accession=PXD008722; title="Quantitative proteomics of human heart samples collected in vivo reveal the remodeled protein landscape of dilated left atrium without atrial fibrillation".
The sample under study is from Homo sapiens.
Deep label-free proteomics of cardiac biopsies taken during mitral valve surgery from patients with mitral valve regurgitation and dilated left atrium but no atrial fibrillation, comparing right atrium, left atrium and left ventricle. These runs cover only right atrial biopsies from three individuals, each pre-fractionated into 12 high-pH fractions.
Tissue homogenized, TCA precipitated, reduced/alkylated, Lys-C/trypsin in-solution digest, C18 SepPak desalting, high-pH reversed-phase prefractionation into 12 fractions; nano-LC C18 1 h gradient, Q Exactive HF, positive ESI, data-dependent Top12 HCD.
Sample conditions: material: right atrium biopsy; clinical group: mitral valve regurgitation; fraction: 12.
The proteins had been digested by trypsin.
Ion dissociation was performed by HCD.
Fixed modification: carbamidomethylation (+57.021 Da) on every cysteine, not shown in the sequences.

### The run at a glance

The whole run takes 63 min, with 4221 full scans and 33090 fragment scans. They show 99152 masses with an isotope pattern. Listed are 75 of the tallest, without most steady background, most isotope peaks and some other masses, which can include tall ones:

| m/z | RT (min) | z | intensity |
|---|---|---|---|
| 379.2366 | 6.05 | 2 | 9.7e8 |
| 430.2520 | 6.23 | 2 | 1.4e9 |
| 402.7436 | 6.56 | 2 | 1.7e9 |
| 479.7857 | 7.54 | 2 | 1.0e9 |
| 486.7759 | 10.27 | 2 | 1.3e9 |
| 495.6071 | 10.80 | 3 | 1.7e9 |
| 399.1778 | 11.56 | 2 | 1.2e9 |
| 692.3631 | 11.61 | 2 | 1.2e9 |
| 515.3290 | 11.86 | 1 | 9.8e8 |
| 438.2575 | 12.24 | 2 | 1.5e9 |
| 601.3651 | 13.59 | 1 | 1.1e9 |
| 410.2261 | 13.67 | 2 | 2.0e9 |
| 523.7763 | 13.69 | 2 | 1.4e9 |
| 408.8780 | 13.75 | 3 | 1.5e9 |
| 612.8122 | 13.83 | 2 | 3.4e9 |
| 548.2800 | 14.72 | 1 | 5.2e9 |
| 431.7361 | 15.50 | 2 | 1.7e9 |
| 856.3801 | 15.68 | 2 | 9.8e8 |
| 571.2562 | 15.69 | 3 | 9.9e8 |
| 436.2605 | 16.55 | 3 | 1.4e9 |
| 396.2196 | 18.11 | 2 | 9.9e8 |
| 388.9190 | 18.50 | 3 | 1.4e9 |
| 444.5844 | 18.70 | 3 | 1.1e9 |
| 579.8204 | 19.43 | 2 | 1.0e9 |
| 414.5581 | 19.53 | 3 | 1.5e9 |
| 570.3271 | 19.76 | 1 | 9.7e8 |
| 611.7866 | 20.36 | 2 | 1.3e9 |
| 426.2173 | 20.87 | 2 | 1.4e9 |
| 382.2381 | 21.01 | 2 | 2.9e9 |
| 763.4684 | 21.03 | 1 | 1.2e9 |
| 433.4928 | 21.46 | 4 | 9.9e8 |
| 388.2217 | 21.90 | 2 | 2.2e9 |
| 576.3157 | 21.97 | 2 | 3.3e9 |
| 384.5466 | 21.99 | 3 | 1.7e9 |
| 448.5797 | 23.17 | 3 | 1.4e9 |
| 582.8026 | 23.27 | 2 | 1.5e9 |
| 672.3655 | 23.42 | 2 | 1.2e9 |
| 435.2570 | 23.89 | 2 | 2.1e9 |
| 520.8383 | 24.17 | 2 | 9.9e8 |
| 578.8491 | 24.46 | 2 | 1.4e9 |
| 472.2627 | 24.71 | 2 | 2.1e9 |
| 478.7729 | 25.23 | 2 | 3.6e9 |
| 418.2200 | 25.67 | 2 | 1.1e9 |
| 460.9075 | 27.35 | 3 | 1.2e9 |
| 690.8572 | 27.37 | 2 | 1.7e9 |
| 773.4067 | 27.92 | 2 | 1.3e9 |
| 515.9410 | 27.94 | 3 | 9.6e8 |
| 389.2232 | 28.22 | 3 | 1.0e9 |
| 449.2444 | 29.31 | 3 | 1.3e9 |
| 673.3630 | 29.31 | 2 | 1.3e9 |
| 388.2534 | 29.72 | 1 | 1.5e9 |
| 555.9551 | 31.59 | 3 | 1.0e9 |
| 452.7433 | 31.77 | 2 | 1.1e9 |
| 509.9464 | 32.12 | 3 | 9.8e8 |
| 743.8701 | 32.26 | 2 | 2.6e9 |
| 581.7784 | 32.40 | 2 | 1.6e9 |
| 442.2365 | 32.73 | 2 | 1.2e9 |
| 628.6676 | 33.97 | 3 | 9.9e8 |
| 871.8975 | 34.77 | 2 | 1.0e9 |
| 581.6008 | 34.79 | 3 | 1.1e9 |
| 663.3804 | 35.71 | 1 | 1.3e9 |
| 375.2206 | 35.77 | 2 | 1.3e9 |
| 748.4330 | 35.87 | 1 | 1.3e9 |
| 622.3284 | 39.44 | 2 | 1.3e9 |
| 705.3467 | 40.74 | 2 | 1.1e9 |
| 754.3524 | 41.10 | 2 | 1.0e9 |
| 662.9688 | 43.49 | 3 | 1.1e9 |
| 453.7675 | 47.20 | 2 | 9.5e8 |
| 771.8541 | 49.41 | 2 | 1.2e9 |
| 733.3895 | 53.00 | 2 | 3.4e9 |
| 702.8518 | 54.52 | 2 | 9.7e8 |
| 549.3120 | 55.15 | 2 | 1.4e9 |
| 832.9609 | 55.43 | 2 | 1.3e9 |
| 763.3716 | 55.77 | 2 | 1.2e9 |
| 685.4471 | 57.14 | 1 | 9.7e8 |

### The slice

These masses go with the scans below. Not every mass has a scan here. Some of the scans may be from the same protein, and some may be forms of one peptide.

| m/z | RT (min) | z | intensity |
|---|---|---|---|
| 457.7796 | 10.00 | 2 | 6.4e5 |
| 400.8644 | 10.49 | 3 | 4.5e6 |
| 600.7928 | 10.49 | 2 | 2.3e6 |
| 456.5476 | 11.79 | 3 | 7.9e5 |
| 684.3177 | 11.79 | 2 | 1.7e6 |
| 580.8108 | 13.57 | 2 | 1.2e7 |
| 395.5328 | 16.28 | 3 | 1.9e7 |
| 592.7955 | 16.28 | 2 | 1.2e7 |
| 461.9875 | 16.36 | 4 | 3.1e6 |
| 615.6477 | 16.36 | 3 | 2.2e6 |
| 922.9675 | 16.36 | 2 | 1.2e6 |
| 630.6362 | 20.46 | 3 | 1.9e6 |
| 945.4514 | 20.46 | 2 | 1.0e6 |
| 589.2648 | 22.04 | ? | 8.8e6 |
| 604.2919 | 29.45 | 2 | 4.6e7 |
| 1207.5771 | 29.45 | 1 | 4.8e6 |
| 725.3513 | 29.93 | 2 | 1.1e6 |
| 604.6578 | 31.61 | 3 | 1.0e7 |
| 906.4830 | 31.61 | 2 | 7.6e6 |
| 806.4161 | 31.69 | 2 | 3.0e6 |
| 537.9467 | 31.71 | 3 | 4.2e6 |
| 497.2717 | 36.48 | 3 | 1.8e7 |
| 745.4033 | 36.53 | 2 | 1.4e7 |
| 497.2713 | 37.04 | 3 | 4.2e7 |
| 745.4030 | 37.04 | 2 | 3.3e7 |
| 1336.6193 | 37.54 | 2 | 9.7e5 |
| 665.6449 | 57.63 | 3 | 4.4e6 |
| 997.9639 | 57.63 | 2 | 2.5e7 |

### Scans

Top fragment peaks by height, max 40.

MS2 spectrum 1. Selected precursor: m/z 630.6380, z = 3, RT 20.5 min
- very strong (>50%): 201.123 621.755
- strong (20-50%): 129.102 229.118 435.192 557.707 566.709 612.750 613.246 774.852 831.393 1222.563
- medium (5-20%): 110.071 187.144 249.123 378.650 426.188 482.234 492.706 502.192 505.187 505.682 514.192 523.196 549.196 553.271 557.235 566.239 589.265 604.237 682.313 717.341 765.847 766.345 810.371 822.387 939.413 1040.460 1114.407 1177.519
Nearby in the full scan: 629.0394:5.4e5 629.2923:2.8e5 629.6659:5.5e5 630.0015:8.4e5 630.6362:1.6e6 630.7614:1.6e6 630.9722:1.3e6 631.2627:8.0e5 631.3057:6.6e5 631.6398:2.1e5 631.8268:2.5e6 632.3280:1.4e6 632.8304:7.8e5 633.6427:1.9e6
Ranked matches:
1. DIIDKQHTEQEASYGR (99%)
From: Unconventional myosin-Id (MYO1D, O94832)
Fragment annotation: 201.123 is a2, 831.393 is y14^2+, 774.852 is y13^2+, 229.118 is b2, 553.271 is y5, 810.371 is y7, 1040.460 is y9, 682.313 is y6, 1177.519 is y10, 939.413 is y8, 482.234 is y4, 717.341 is y12^2+, 110.071 is imm. H, 822.387 is y14-H2O^2+, 766.345 is y13-NH3^2+, 765.847 is y13-H2O^2+, 589.265 is y10^2+

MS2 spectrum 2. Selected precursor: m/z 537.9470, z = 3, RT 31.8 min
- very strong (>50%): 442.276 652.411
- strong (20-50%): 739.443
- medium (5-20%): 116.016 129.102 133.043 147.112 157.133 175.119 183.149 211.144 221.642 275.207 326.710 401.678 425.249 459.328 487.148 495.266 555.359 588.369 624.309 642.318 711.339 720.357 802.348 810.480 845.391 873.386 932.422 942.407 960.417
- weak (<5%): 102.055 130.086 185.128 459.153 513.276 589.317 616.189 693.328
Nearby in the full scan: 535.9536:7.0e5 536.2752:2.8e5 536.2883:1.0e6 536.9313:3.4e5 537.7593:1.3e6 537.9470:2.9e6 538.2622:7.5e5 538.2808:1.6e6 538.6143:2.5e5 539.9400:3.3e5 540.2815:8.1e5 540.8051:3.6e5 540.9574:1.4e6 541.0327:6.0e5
Ranked matches:
1. ELRGGECASPLPGLR (99%)
From: Latent-transforming growth factor beta-binding protein 4 (LTBP4, Q8N2S1)
Fragment annotation: 652.411 is y6, 442.276 is y4, 739.443 is y7, 642.318 is b6, 183.149 is internal PL-CO, 802.348 is b7, 873.386 is b8, 845.391 is a8, 960.417 is b9, 133.043 is imm. C(cam), 425.249 is y4-NH3, 942.407 is b9-H2O, 624.309 is b6-H2O, 555.359 is y5, 175.119 is y1, 932.422 is a9, 221.642 is y4^2+, 211.144 is internal PL, 495.266 is b5-H2O, 810.480 is y8, 326.710 is y6^2+, 401.678 is b7^2+, 102.055 is a1, 513.276 is b5

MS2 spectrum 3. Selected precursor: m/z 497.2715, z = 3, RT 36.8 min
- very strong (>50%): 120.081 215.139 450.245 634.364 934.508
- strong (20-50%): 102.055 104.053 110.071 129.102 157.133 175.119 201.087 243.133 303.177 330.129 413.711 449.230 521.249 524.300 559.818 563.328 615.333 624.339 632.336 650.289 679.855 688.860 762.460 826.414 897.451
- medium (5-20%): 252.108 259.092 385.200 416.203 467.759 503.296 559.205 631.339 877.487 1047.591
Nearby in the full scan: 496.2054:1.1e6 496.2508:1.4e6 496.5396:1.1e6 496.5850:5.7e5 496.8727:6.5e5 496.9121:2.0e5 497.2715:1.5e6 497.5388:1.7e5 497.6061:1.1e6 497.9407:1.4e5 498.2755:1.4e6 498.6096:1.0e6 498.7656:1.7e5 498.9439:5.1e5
Ranked matches:
1. IEEALGDKAIFAGR (99%)
From: Beta-enolase (ENO3, P13929)
Fragment annotation: 120.081 is imm. F, 934.508 is y9, 215.139 is a2, 634.364 is y6, 450.245 is y4, 624.339 is y12^2+, 243.133 is b2, 688.860 is y13^2+, 563.328 is y5, 175.119 is y1, 524.300 is y10^2+, 762.460 is y7, 559.818 is y11^2+, 615.333 is y12-H2O^2+, 102.055 is imm. E, 201.087 is internal EA, 330.129 is internal EEA, 303.177 is y3, 679.855 is y13-H2O^2+, 877.487 is y8, 467.759 is y9^2+, 1047.591 is y10, 259.092 is internal EE

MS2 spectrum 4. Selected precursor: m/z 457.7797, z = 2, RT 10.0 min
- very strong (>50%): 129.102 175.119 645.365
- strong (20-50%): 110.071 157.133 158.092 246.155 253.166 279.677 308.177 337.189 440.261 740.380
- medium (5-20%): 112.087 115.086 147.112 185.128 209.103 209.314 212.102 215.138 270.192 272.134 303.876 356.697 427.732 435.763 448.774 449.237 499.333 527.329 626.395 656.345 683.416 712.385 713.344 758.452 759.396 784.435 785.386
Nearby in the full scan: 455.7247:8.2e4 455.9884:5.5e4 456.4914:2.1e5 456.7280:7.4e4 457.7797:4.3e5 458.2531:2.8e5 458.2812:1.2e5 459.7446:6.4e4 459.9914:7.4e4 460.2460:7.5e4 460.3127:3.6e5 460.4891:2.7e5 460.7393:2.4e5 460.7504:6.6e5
Ranked matches:
1. LRGTVVGGR (98%)
From: E3 UFM1-protein ligase 1 (UFL1, O94874)
Fragment annotation: 175.119 is y1, 645.365 is y7, 253.166 is b2-NH3, 158.092 is y1-NH3, 626.395 is b6, 112.087 is imm. R-NH3, 784.435 is y8-NH3, 527.329 is b5, 448.774 is p-H2O^2+, 272.134 is y3-NH3, 270.192 is b2, 683.416 is b7, 499.333 is a5

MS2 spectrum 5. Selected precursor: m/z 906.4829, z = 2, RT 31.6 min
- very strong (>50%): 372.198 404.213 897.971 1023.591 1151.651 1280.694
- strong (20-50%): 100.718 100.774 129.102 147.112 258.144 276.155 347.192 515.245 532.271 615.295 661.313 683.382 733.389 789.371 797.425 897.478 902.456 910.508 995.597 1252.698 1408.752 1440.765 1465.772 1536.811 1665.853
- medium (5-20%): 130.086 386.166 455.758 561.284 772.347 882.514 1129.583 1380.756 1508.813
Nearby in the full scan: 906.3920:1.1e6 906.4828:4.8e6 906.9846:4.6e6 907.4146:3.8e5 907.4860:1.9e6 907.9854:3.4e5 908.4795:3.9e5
Ranked matches:
1. SAGRPTINLLQEQGAEK (99%)
From: Deoxyribonuclease TATDN3 (TATDN3, Q17R31)
Fragment annotation: 1023.591 is b10, 1280.694 is b12, 897.971 is p-NH3^2+, 1151.651 is b11, 404.213 is y4, 372.198 is b4, 910.508 is b9, 1408.752 is b13, 1440.765 is y13, 897.478 is p-H2O^2+, 1536.811 is b15, 661.313 is y6, 147.112 is y1, 532.271 is y5, 276.155 is y2, 129.102 is y1-H2O, 258.144 is y2-H2O, 733.389 is b14^2+, 1665.853 is b16, 789.371 is y7, 515.245 is y5-NH3, 797.425 is b8, 902.456 is y8, 347.192 is y3, 995.597 is a10, 1465.772 is b14, 1252.698 is a12, 683.382 is b7, 1129.583 is y10, 130.086 is y1-NH3, 882.514 is a9, 1380.756 is a13, 772.347 is y7-NH3, 1508.813 is a15, 455.758 is b9^2+, 386.166 is internal QEQ

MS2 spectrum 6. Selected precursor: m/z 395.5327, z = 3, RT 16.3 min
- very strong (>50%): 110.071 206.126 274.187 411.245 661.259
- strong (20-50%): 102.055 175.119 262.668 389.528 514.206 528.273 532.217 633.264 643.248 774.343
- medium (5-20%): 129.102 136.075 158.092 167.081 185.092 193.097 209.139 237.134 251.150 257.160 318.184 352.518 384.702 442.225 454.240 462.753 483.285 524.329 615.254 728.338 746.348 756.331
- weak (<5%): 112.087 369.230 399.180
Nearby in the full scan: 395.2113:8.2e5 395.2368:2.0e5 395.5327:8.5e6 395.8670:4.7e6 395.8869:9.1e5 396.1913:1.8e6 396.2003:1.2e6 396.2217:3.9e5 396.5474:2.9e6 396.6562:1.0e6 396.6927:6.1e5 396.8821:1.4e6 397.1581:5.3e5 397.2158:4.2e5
Ranked matches:
1. EMRDELHVR (99%)
From: E3 UFM1-protein ligase 1 (UFL1, O94874)
Fragment annotation: 411.245 is y3, 274.187 is y2, 206.126 is y3^2+, 110.071 is imm. H, 661.259 is b5, 175.119 is y1, 643.248 is b5-H2O, 514.206 is b4-H2O, 389.528 is p-H2O^3+, 633.264 is a5, 532.217 is b4, 262.668 is y4^2+, 102.055 is a1, 528.273 is y8^2+, 774.343 is b6, 318.184 is y5-H2O^2+, 454.240 is y7-NH3^2+, 756.331 is b6-H2O, 352.518 is y8^3+, 524.329 is y4, 746.348 is a6, 462.753 is y7^2+, 237.134 is internal HV, 251.150 is internal LH, 209.139 is internal HV-CO, 257.160 is y2-NH3, 158.092 is y1-NH3, 384.702 is y6^2+, 399.180 is b3-H2O, 112.087 is imm. R-NH3

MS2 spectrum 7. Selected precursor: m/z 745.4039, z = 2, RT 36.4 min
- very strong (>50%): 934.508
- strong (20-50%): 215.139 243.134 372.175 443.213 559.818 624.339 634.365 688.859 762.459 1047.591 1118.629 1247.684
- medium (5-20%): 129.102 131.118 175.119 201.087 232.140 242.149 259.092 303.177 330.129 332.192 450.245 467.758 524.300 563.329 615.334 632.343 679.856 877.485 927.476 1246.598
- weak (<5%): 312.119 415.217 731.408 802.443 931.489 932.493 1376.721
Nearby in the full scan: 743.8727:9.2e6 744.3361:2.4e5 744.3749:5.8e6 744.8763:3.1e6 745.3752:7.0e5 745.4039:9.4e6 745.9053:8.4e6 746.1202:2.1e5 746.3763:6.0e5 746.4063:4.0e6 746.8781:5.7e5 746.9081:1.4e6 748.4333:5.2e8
Same neutral mass as scan 3, in a different charge state and at about the same time. The peaks in common include that scan's y8, y9, y9^2+, y10, y10^2+, y11^2+, y12^2+ and y13^2+.
Ranked matches:
1. IEEALGDKAIFAGR (99%)
From: Beta-enolase (ENO3, P13929)
Fragment annotation: 934.508 is y9, 1047.591 is y10, 243.134 is b2, 762.459 is y7, 624.339 is y12^2+, 443.213 is b4, 372.175 is b3, 634.365 is y6, 215.139 is a2, 1118.629 is y11, 559.818 is y11^2+, 688.859 is y13^2+, 450.245 is y4, 877.485 is y8, 563.329 is y5, 330.129 is internal EEA, 524.300 is y10^2+, 615.334 is y12-H2O^2+, 201.087 is internal EA, 175.119 is y1, 242.149 is internal ALG, 303.177 is y3, 927.476 is b9, 259.092 is internal EE, 679.856 is y13-H2O^2+, 232.140 is y2, 467.758 is y9^2+, 415.217 is a4, 1376.721 is y13, 312.119 is internal EEA-H2O

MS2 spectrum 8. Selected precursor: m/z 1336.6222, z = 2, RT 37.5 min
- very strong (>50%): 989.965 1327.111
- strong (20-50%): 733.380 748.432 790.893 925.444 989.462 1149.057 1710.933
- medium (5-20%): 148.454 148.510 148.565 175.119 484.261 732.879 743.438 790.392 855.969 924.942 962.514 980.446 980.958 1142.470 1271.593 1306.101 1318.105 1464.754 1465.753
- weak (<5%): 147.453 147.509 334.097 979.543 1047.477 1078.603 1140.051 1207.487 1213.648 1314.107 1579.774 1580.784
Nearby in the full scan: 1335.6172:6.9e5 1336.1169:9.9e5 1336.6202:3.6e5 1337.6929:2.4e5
Ranked matches:
1. ESTFLDEGPDDEQEVPLREHATR as its M+2 isotope (90%)
From: Microtubule-associated protein 1A (MAP1A, P78559)
Fragment annotation: 1327.111 is p-NH3^2+, 989.965 is y17^2+ isotope, 925.444 is y16^2+ isotope, 790.893 is y13^2+ isotope, 733.380 is y12^2+ isotope, 989.462 is y17^2+, 732.879 is y12^2+, 980.958 is y17-NH3^2+, 790.392 is y13^2+, 924.942 is y16^2+, 1465.753 is y12 isotope, 484.261 is y4, 175.119 is y1, 1464.754 is y12, 962.514 is y8-NH3, 1580.784 is y13 isotope, 1078.603 is y9, 979.543 is y8, 1579.774 is y13

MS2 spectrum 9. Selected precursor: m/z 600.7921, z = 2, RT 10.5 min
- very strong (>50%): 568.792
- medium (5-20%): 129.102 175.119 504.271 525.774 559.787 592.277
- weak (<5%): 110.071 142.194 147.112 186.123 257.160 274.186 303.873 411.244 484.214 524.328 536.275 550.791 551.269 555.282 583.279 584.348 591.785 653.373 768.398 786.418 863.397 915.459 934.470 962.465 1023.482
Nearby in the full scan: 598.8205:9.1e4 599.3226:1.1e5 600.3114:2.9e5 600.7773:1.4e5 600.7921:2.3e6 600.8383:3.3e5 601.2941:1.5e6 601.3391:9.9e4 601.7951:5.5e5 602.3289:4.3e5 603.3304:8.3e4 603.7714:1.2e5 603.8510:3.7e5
Compared with scan 6, the neutral mass is about 15.99 Da heavier. Recurring here: scan 6's y1, y2, y3 and y4. Moved by the same mass, divided by the ion's charge: that scan's y8^2+ to 536.275.
Ranked matches:
1. EM(ox)RDELHVR (99%)
From: E3 UFM1-protein ligase 1 (UFL1, O94874)
Fragment annotation: 568.792 is p-CH4SO^2+, 175.119 is y1, 504.271 is y8-CH4SO^2+, 592.277 is p-NH3^2+, 591.785 is p-H2O^2+, 536.275 is y8^2+, 110.071 is imm. H, 524.328 is y4, 653.373 is y5, 768.398 is y6, 962.465 is b8-CH4SO, 257.160 is y2-NH3, 411.244 is y3, 863.397 is b7-CH4SO, 274.186 is y2, 484.214 is b4-CH4SO

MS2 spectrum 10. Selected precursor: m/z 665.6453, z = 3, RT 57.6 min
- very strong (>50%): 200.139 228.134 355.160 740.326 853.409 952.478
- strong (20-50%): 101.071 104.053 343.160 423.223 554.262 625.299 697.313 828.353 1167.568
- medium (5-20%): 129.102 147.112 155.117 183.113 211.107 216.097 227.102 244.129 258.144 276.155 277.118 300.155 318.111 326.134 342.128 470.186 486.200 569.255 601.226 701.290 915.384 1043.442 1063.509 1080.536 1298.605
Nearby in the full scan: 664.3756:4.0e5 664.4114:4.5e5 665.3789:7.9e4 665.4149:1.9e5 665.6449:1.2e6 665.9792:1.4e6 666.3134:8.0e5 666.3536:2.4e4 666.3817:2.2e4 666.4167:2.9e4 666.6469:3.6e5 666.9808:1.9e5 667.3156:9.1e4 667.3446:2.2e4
Ranked matches:
1. NLDPEQMSQVLDAMFEK (99%)
From: cAMP-dependent protein kinase type II-beta regulatory subunit (PRKAR2B, P31323)
Fragment annotation: 853.409 is y7, 200.139 is a2, 740.326 is y6, 228.134 is b2, 355.160 is internal PEQ, 952.478 is y8, 625.299 is y5, 697.313 is b6, 104.053 is imm. M, 423.223 is y3, 828.353 is b7, 101.071 is imm. Q, 554.262 is y4, 1167.568 is y10, 343.160 is b3, 216.097 is internal SQ, 211.107 is b2-NH3, 227.102 is internal PE, 276.155 is y2, 470.186 is internal DPEQ, 147.112 is y1, 486.200 is internal PEQM, 1080.536 is y9, 258.144 is y2-H2O, 1063.509 is y9-NH3, 1043.442 is b9, 318.111 is internal DAM, 915.384 is b8, 300.155 is internal LDA, 342.128 is internal DPE, 569.255 is b5, 1298.605 is y11, 701.290 is internal PEQMSQ, 129.102 is y1-H2O, 277.118 is internal FE, 326.134 is b3-NH3

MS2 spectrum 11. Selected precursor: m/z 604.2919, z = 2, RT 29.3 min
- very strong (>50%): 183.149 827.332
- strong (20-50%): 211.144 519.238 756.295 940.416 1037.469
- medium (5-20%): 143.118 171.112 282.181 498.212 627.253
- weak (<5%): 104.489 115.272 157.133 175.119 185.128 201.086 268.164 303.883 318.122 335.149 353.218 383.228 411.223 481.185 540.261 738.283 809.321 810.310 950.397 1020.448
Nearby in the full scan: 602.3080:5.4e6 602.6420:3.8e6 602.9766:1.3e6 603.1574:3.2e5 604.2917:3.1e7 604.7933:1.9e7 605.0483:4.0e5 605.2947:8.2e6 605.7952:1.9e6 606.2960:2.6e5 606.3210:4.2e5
Ranked matches:
1. AVPLAEEYCR (99%)
From: Inactive ADP-ribosyltransferase ARH2 (ADPRHL1, Q8NDY3)
Fragment annotation: 827.332 is y6, 183.149 is internal PL-CO, 940.416 is y7, 1037.469 is y8, 519.238 is y8^2+, 211.144 is internal PL, 756.295 is y5, 143.118 is a2, 627.253 is y4, 282.181 is internal PLA, 498.212 is y3, 171.112 is b2, 175.119 is y1, 411.223 is internal PLAE, 268.164 is b3, 335.149 is y2, 738.283 is y5-H2O, 540.261 is internal PLAEE, 318.122 is y2-NH3, 810.310 is y6-NH3, 481.185 is y3-NH3, 201.086 is internal AE, 809.321 is y6-H2O, 1020.448 is y8-NH3, 185.128 is internal LA, 157.133 is internal LA-CO

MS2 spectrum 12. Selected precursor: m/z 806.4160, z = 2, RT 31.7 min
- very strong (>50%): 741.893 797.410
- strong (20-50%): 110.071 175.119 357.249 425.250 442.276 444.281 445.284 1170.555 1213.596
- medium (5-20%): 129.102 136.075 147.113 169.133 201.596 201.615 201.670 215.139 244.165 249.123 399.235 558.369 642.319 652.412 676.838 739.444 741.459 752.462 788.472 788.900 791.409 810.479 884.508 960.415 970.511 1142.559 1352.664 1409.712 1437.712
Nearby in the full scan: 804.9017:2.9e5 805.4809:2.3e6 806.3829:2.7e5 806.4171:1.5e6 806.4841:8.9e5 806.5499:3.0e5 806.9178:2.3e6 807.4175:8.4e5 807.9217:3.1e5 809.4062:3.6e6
Same neutral mass as scan 2, in a different charge state and at about the same time. The peaks in common include that scan's b6, b9, y1, y4, y6, y7 and y8.
Ranked matches:
1. ELRGGECASPLPGLR (99%)
From: Latent-transforming growth factor beta-binding protein 4 (LTBP4, Q8N2S1)
Fragment annotation: 797.410 is p-H2O^2+, 741.893 is y14^2+, 1170.555 is b11, 175.119 is y1, 1213.596 is y12, 425.250 is y4-NH3, 442.276 is y4, 1142.559 is a11, 970.511 is y9, 652.412 is y6, 1437.712 is b14, 960.415 is b9, 399.235 is b3, 676.838 is y13-NH3^2+, 739.444 is y7, 642.319 is b6, 1409.712 is a14, 215.139 is a2, 810.479 is y8, 1352.664 is y13-NH3

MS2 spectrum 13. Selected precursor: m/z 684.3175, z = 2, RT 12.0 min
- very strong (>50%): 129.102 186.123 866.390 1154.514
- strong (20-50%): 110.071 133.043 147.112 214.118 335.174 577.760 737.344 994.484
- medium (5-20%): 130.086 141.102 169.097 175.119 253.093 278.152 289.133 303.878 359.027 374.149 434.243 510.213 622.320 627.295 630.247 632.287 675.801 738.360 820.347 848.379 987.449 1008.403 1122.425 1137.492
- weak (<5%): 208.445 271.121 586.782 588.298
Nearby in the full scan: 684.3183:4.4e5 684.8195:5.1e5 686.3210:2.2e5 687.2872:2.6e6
Ranked matches:
1. NVCKEN(deam)STVGMK (99%)
From: Inactive ADP-ribosyltransferase ARH2 (ADPRHL1, Q8NDY3)
Fragment annotation: 186.123 is a2, 1154.514 is y10, 866.390 is y8, 129.102 is y1-H2O, 994.484 is y9, 577.760 is y10^2+, 335.174 is y3, 147.112 is y1, 214.118 is b2, 737.344 is y7, 133.043 is imm. C(cam), 622.320 is y6, 289.133 is internal CK, 130.086 is y1-NH3, 374.149 is b3, 848.379 is y8-H2O, 278.152 is y2, 675.801 is p-NH3^2+, 434.243 is y4, 1137.492 is y10-NH3, 627.295 is y11^2+

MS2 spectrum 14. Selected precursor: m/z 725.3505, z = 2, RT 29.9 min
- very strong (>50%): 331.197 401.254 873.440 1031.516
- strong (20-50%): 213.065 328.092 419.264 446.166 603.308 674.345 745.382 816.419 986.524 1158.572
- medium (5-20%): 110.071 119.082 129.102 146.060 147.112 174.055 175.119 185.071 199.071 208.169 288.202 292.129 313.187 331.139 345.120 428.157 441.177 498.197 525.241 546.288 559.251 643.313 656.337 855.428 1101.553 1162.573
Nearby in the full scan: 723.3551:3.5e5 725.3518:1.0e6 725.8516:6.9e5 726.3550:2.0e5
Ranked matches:
1. TW(kyn)GDLGAAAGGGTPSK (90%)
From: cAMP-dependent protein kinase type II-beta regulatory subunit (PRKAR2B, P31323)
Fragment annotation: 873.440 is y11, 331.197 is y3, 745.382 is y9, 1158.572 is y14, 674.345 is y8, 603.308 is y7, 986.524 is y12, 446.166 is b4-H2O, 816.419 is y10, 1101.553 is y13, 292.129 is b2, 129.102 is y1-H2O, 147.112 is y1, 855.428 is y11-H2O, 331.139 is b3-H2O, 546.288 is y6, 559.251 is b5-H2O, 313.187 is y3-H2O, 656.337 is y8-H2O

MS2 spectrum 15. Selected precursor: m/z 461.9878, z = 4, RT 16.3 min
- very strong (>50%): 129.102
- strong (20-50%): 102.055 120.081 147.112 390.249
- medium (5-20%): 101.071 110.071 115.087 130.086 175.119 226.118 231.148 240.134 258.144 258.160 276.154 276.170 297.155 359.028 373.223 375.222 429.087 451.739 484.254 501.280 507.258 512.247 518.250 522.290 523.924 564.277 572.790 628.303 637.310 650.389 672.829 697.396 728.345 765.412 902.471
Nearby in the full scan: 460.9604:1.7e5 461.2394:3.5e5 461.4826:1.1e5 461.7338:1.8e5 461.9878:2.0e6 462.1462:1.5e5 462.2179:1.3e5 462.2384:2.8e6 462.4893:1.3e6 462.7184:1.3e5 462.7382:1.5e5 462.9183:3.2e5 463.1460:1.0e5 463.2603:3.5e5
Ranked matches:
1. KFPQAENQHDKFVEK (99%)
From: Protein diaphanous homolog 2 (DIAPH2, O60879)
Fragment annotation: 129.102 is y1-H2O, 147.112 is y1, 120.081 is imm. F, 102.055 is imm. E, 572.790 is y9^2+, 258.144 is y2-H2O, 130.086 is y1-NH3, 276.170 is b2, 226.118 is internal PQ, 672.829 is y11^2+, 110.071 is imm. H, 501.280 is b4, 276.154 is y2, 628.303 is y10-H2O^2+, 637.310 is y10^2+, 902.471 is y7, 765.412 is y6, 728.345 is y12-NH3^2+, 101.071 is imm. Q, 375.222 is y3, 373.223 is b3, 522.290 is y4, 297.155 is internal PQA, 507.258 is y8-NH3^2+, 650.389 is y5, 258.160 is b2-H2O, 451.739 is y7^2+, 484.254 is b4-NH3, 564.277 is y9-NH3^2+

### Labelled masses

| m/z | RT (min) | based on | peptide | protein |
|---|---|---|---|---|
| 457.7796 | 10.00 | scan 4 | LRGTVVGGR | UFL1 |
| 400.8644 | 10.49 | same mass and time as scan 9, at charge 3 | EM(ox)RDELHVR | UFL1 |
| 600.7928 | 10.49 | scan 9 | EM(ox)RDELHVR | UFL1 |
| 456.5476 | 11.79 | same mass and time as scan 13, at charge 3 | NVCKEN(deam)STVGMK | ADPRHL1 |
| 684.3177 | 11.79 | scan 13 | NVCKEN(deam)STVGMK | ADPRHL1 |
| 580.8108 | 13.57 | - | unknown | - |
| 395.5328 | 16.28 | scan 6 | EMRDELHVR | UFL1 |
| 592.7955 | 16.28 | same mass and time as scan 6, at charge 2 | EMRDELHVR | UFL1 |
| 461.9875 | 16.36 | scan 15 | KFPQAENQHDKFVEK | DIAPH2 |
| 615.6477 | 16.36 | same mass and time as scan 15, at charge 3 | KFPQAENQHDKFVEK | DIAPH2 |
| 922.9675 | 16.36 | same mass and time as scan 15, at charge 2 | KFPQAENQHDKFVEK | DIAPH2 |
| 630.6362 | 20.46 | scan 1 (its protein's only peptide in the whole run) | DIIDKQHTEQEASYGR | MYO1D (rests on one peptide) |
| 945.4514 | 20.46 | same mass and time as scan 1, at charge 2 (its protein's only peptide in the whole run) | DIIDKQHTEQEASYGR | MYO1D (rests on one peptide) |
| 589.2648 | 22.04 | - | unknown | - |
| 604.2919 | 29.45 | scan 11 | AVPLAEEYCR | ADPRHL1 |
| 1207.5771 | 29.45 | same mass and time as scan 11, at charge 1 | AVPLAEEYCR | ADPRHL1 |
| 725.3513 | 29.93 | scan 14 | TW(kyn)GDLGAAAGGGTPSK | PRKAR2B |
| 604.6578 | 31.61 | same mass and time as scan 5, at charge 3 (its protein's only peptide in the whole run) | SAGRPTINLLQEQGAEK | TATDN3 (rests on one peptide) |
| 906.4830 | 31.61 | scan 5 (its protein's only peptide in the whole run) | SAGRPTINLLQEQGAEK | TATDN3 (rests on one peptide) |
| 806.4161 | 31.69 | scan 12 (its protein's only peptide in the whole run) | ELRGGECASPLPGLR | LTBP4 (rests on one peptide) |
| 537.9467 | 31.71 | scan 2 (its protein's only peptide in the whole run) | ELRGGECASPLPGLR | LTBP4 (rests on one peptide) |
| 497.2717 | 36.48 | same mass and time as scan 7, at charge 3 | IEEALGDKAIFAGR | ENO3 |
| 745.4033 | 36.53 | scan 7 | IEEALGDKAIFAGR | ENO3 |
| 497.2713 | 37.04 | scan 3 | IEEALGDKAIFAGR | ENO3 |
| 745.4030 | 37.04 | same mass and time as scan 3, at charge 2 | IEEALGDKAIFAGR | ENO3 |
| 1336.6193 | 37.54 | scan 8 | ESTFLDEGPDDEQEVPLREHATR as its M+2 isotope | MAP1A |
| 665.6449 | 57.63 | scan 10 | NLDPEQMSQVLDAMFEK | PRKAR2B |
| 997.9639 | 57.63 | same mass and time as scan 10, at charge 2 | NLDPEQMSQVLDAMFEK | PRKAR2B |

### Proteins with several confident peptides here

- Scans 4, 6 and 9: 2 peptides of E3 UFM1-protein ligase 1 (UFL1, O94874). These scans cover residues 65-73 and 230-238 of its 794 residues.
- Scans 10 and 14: 2 peptides of cAMP-dependent protein kinase type II-beta regulatory subunit (PRKAR2B, P31323). These scans cover residues 57-72 and 157-173 of its 418 residues.
- Scans 11 and 13: 2 peptides of Inactive ADP-ribosyltransferase ARH2 (ADPRHL1, Q8NDY3). These scans cover residues 21-32 and 199-208 of its 354 residues.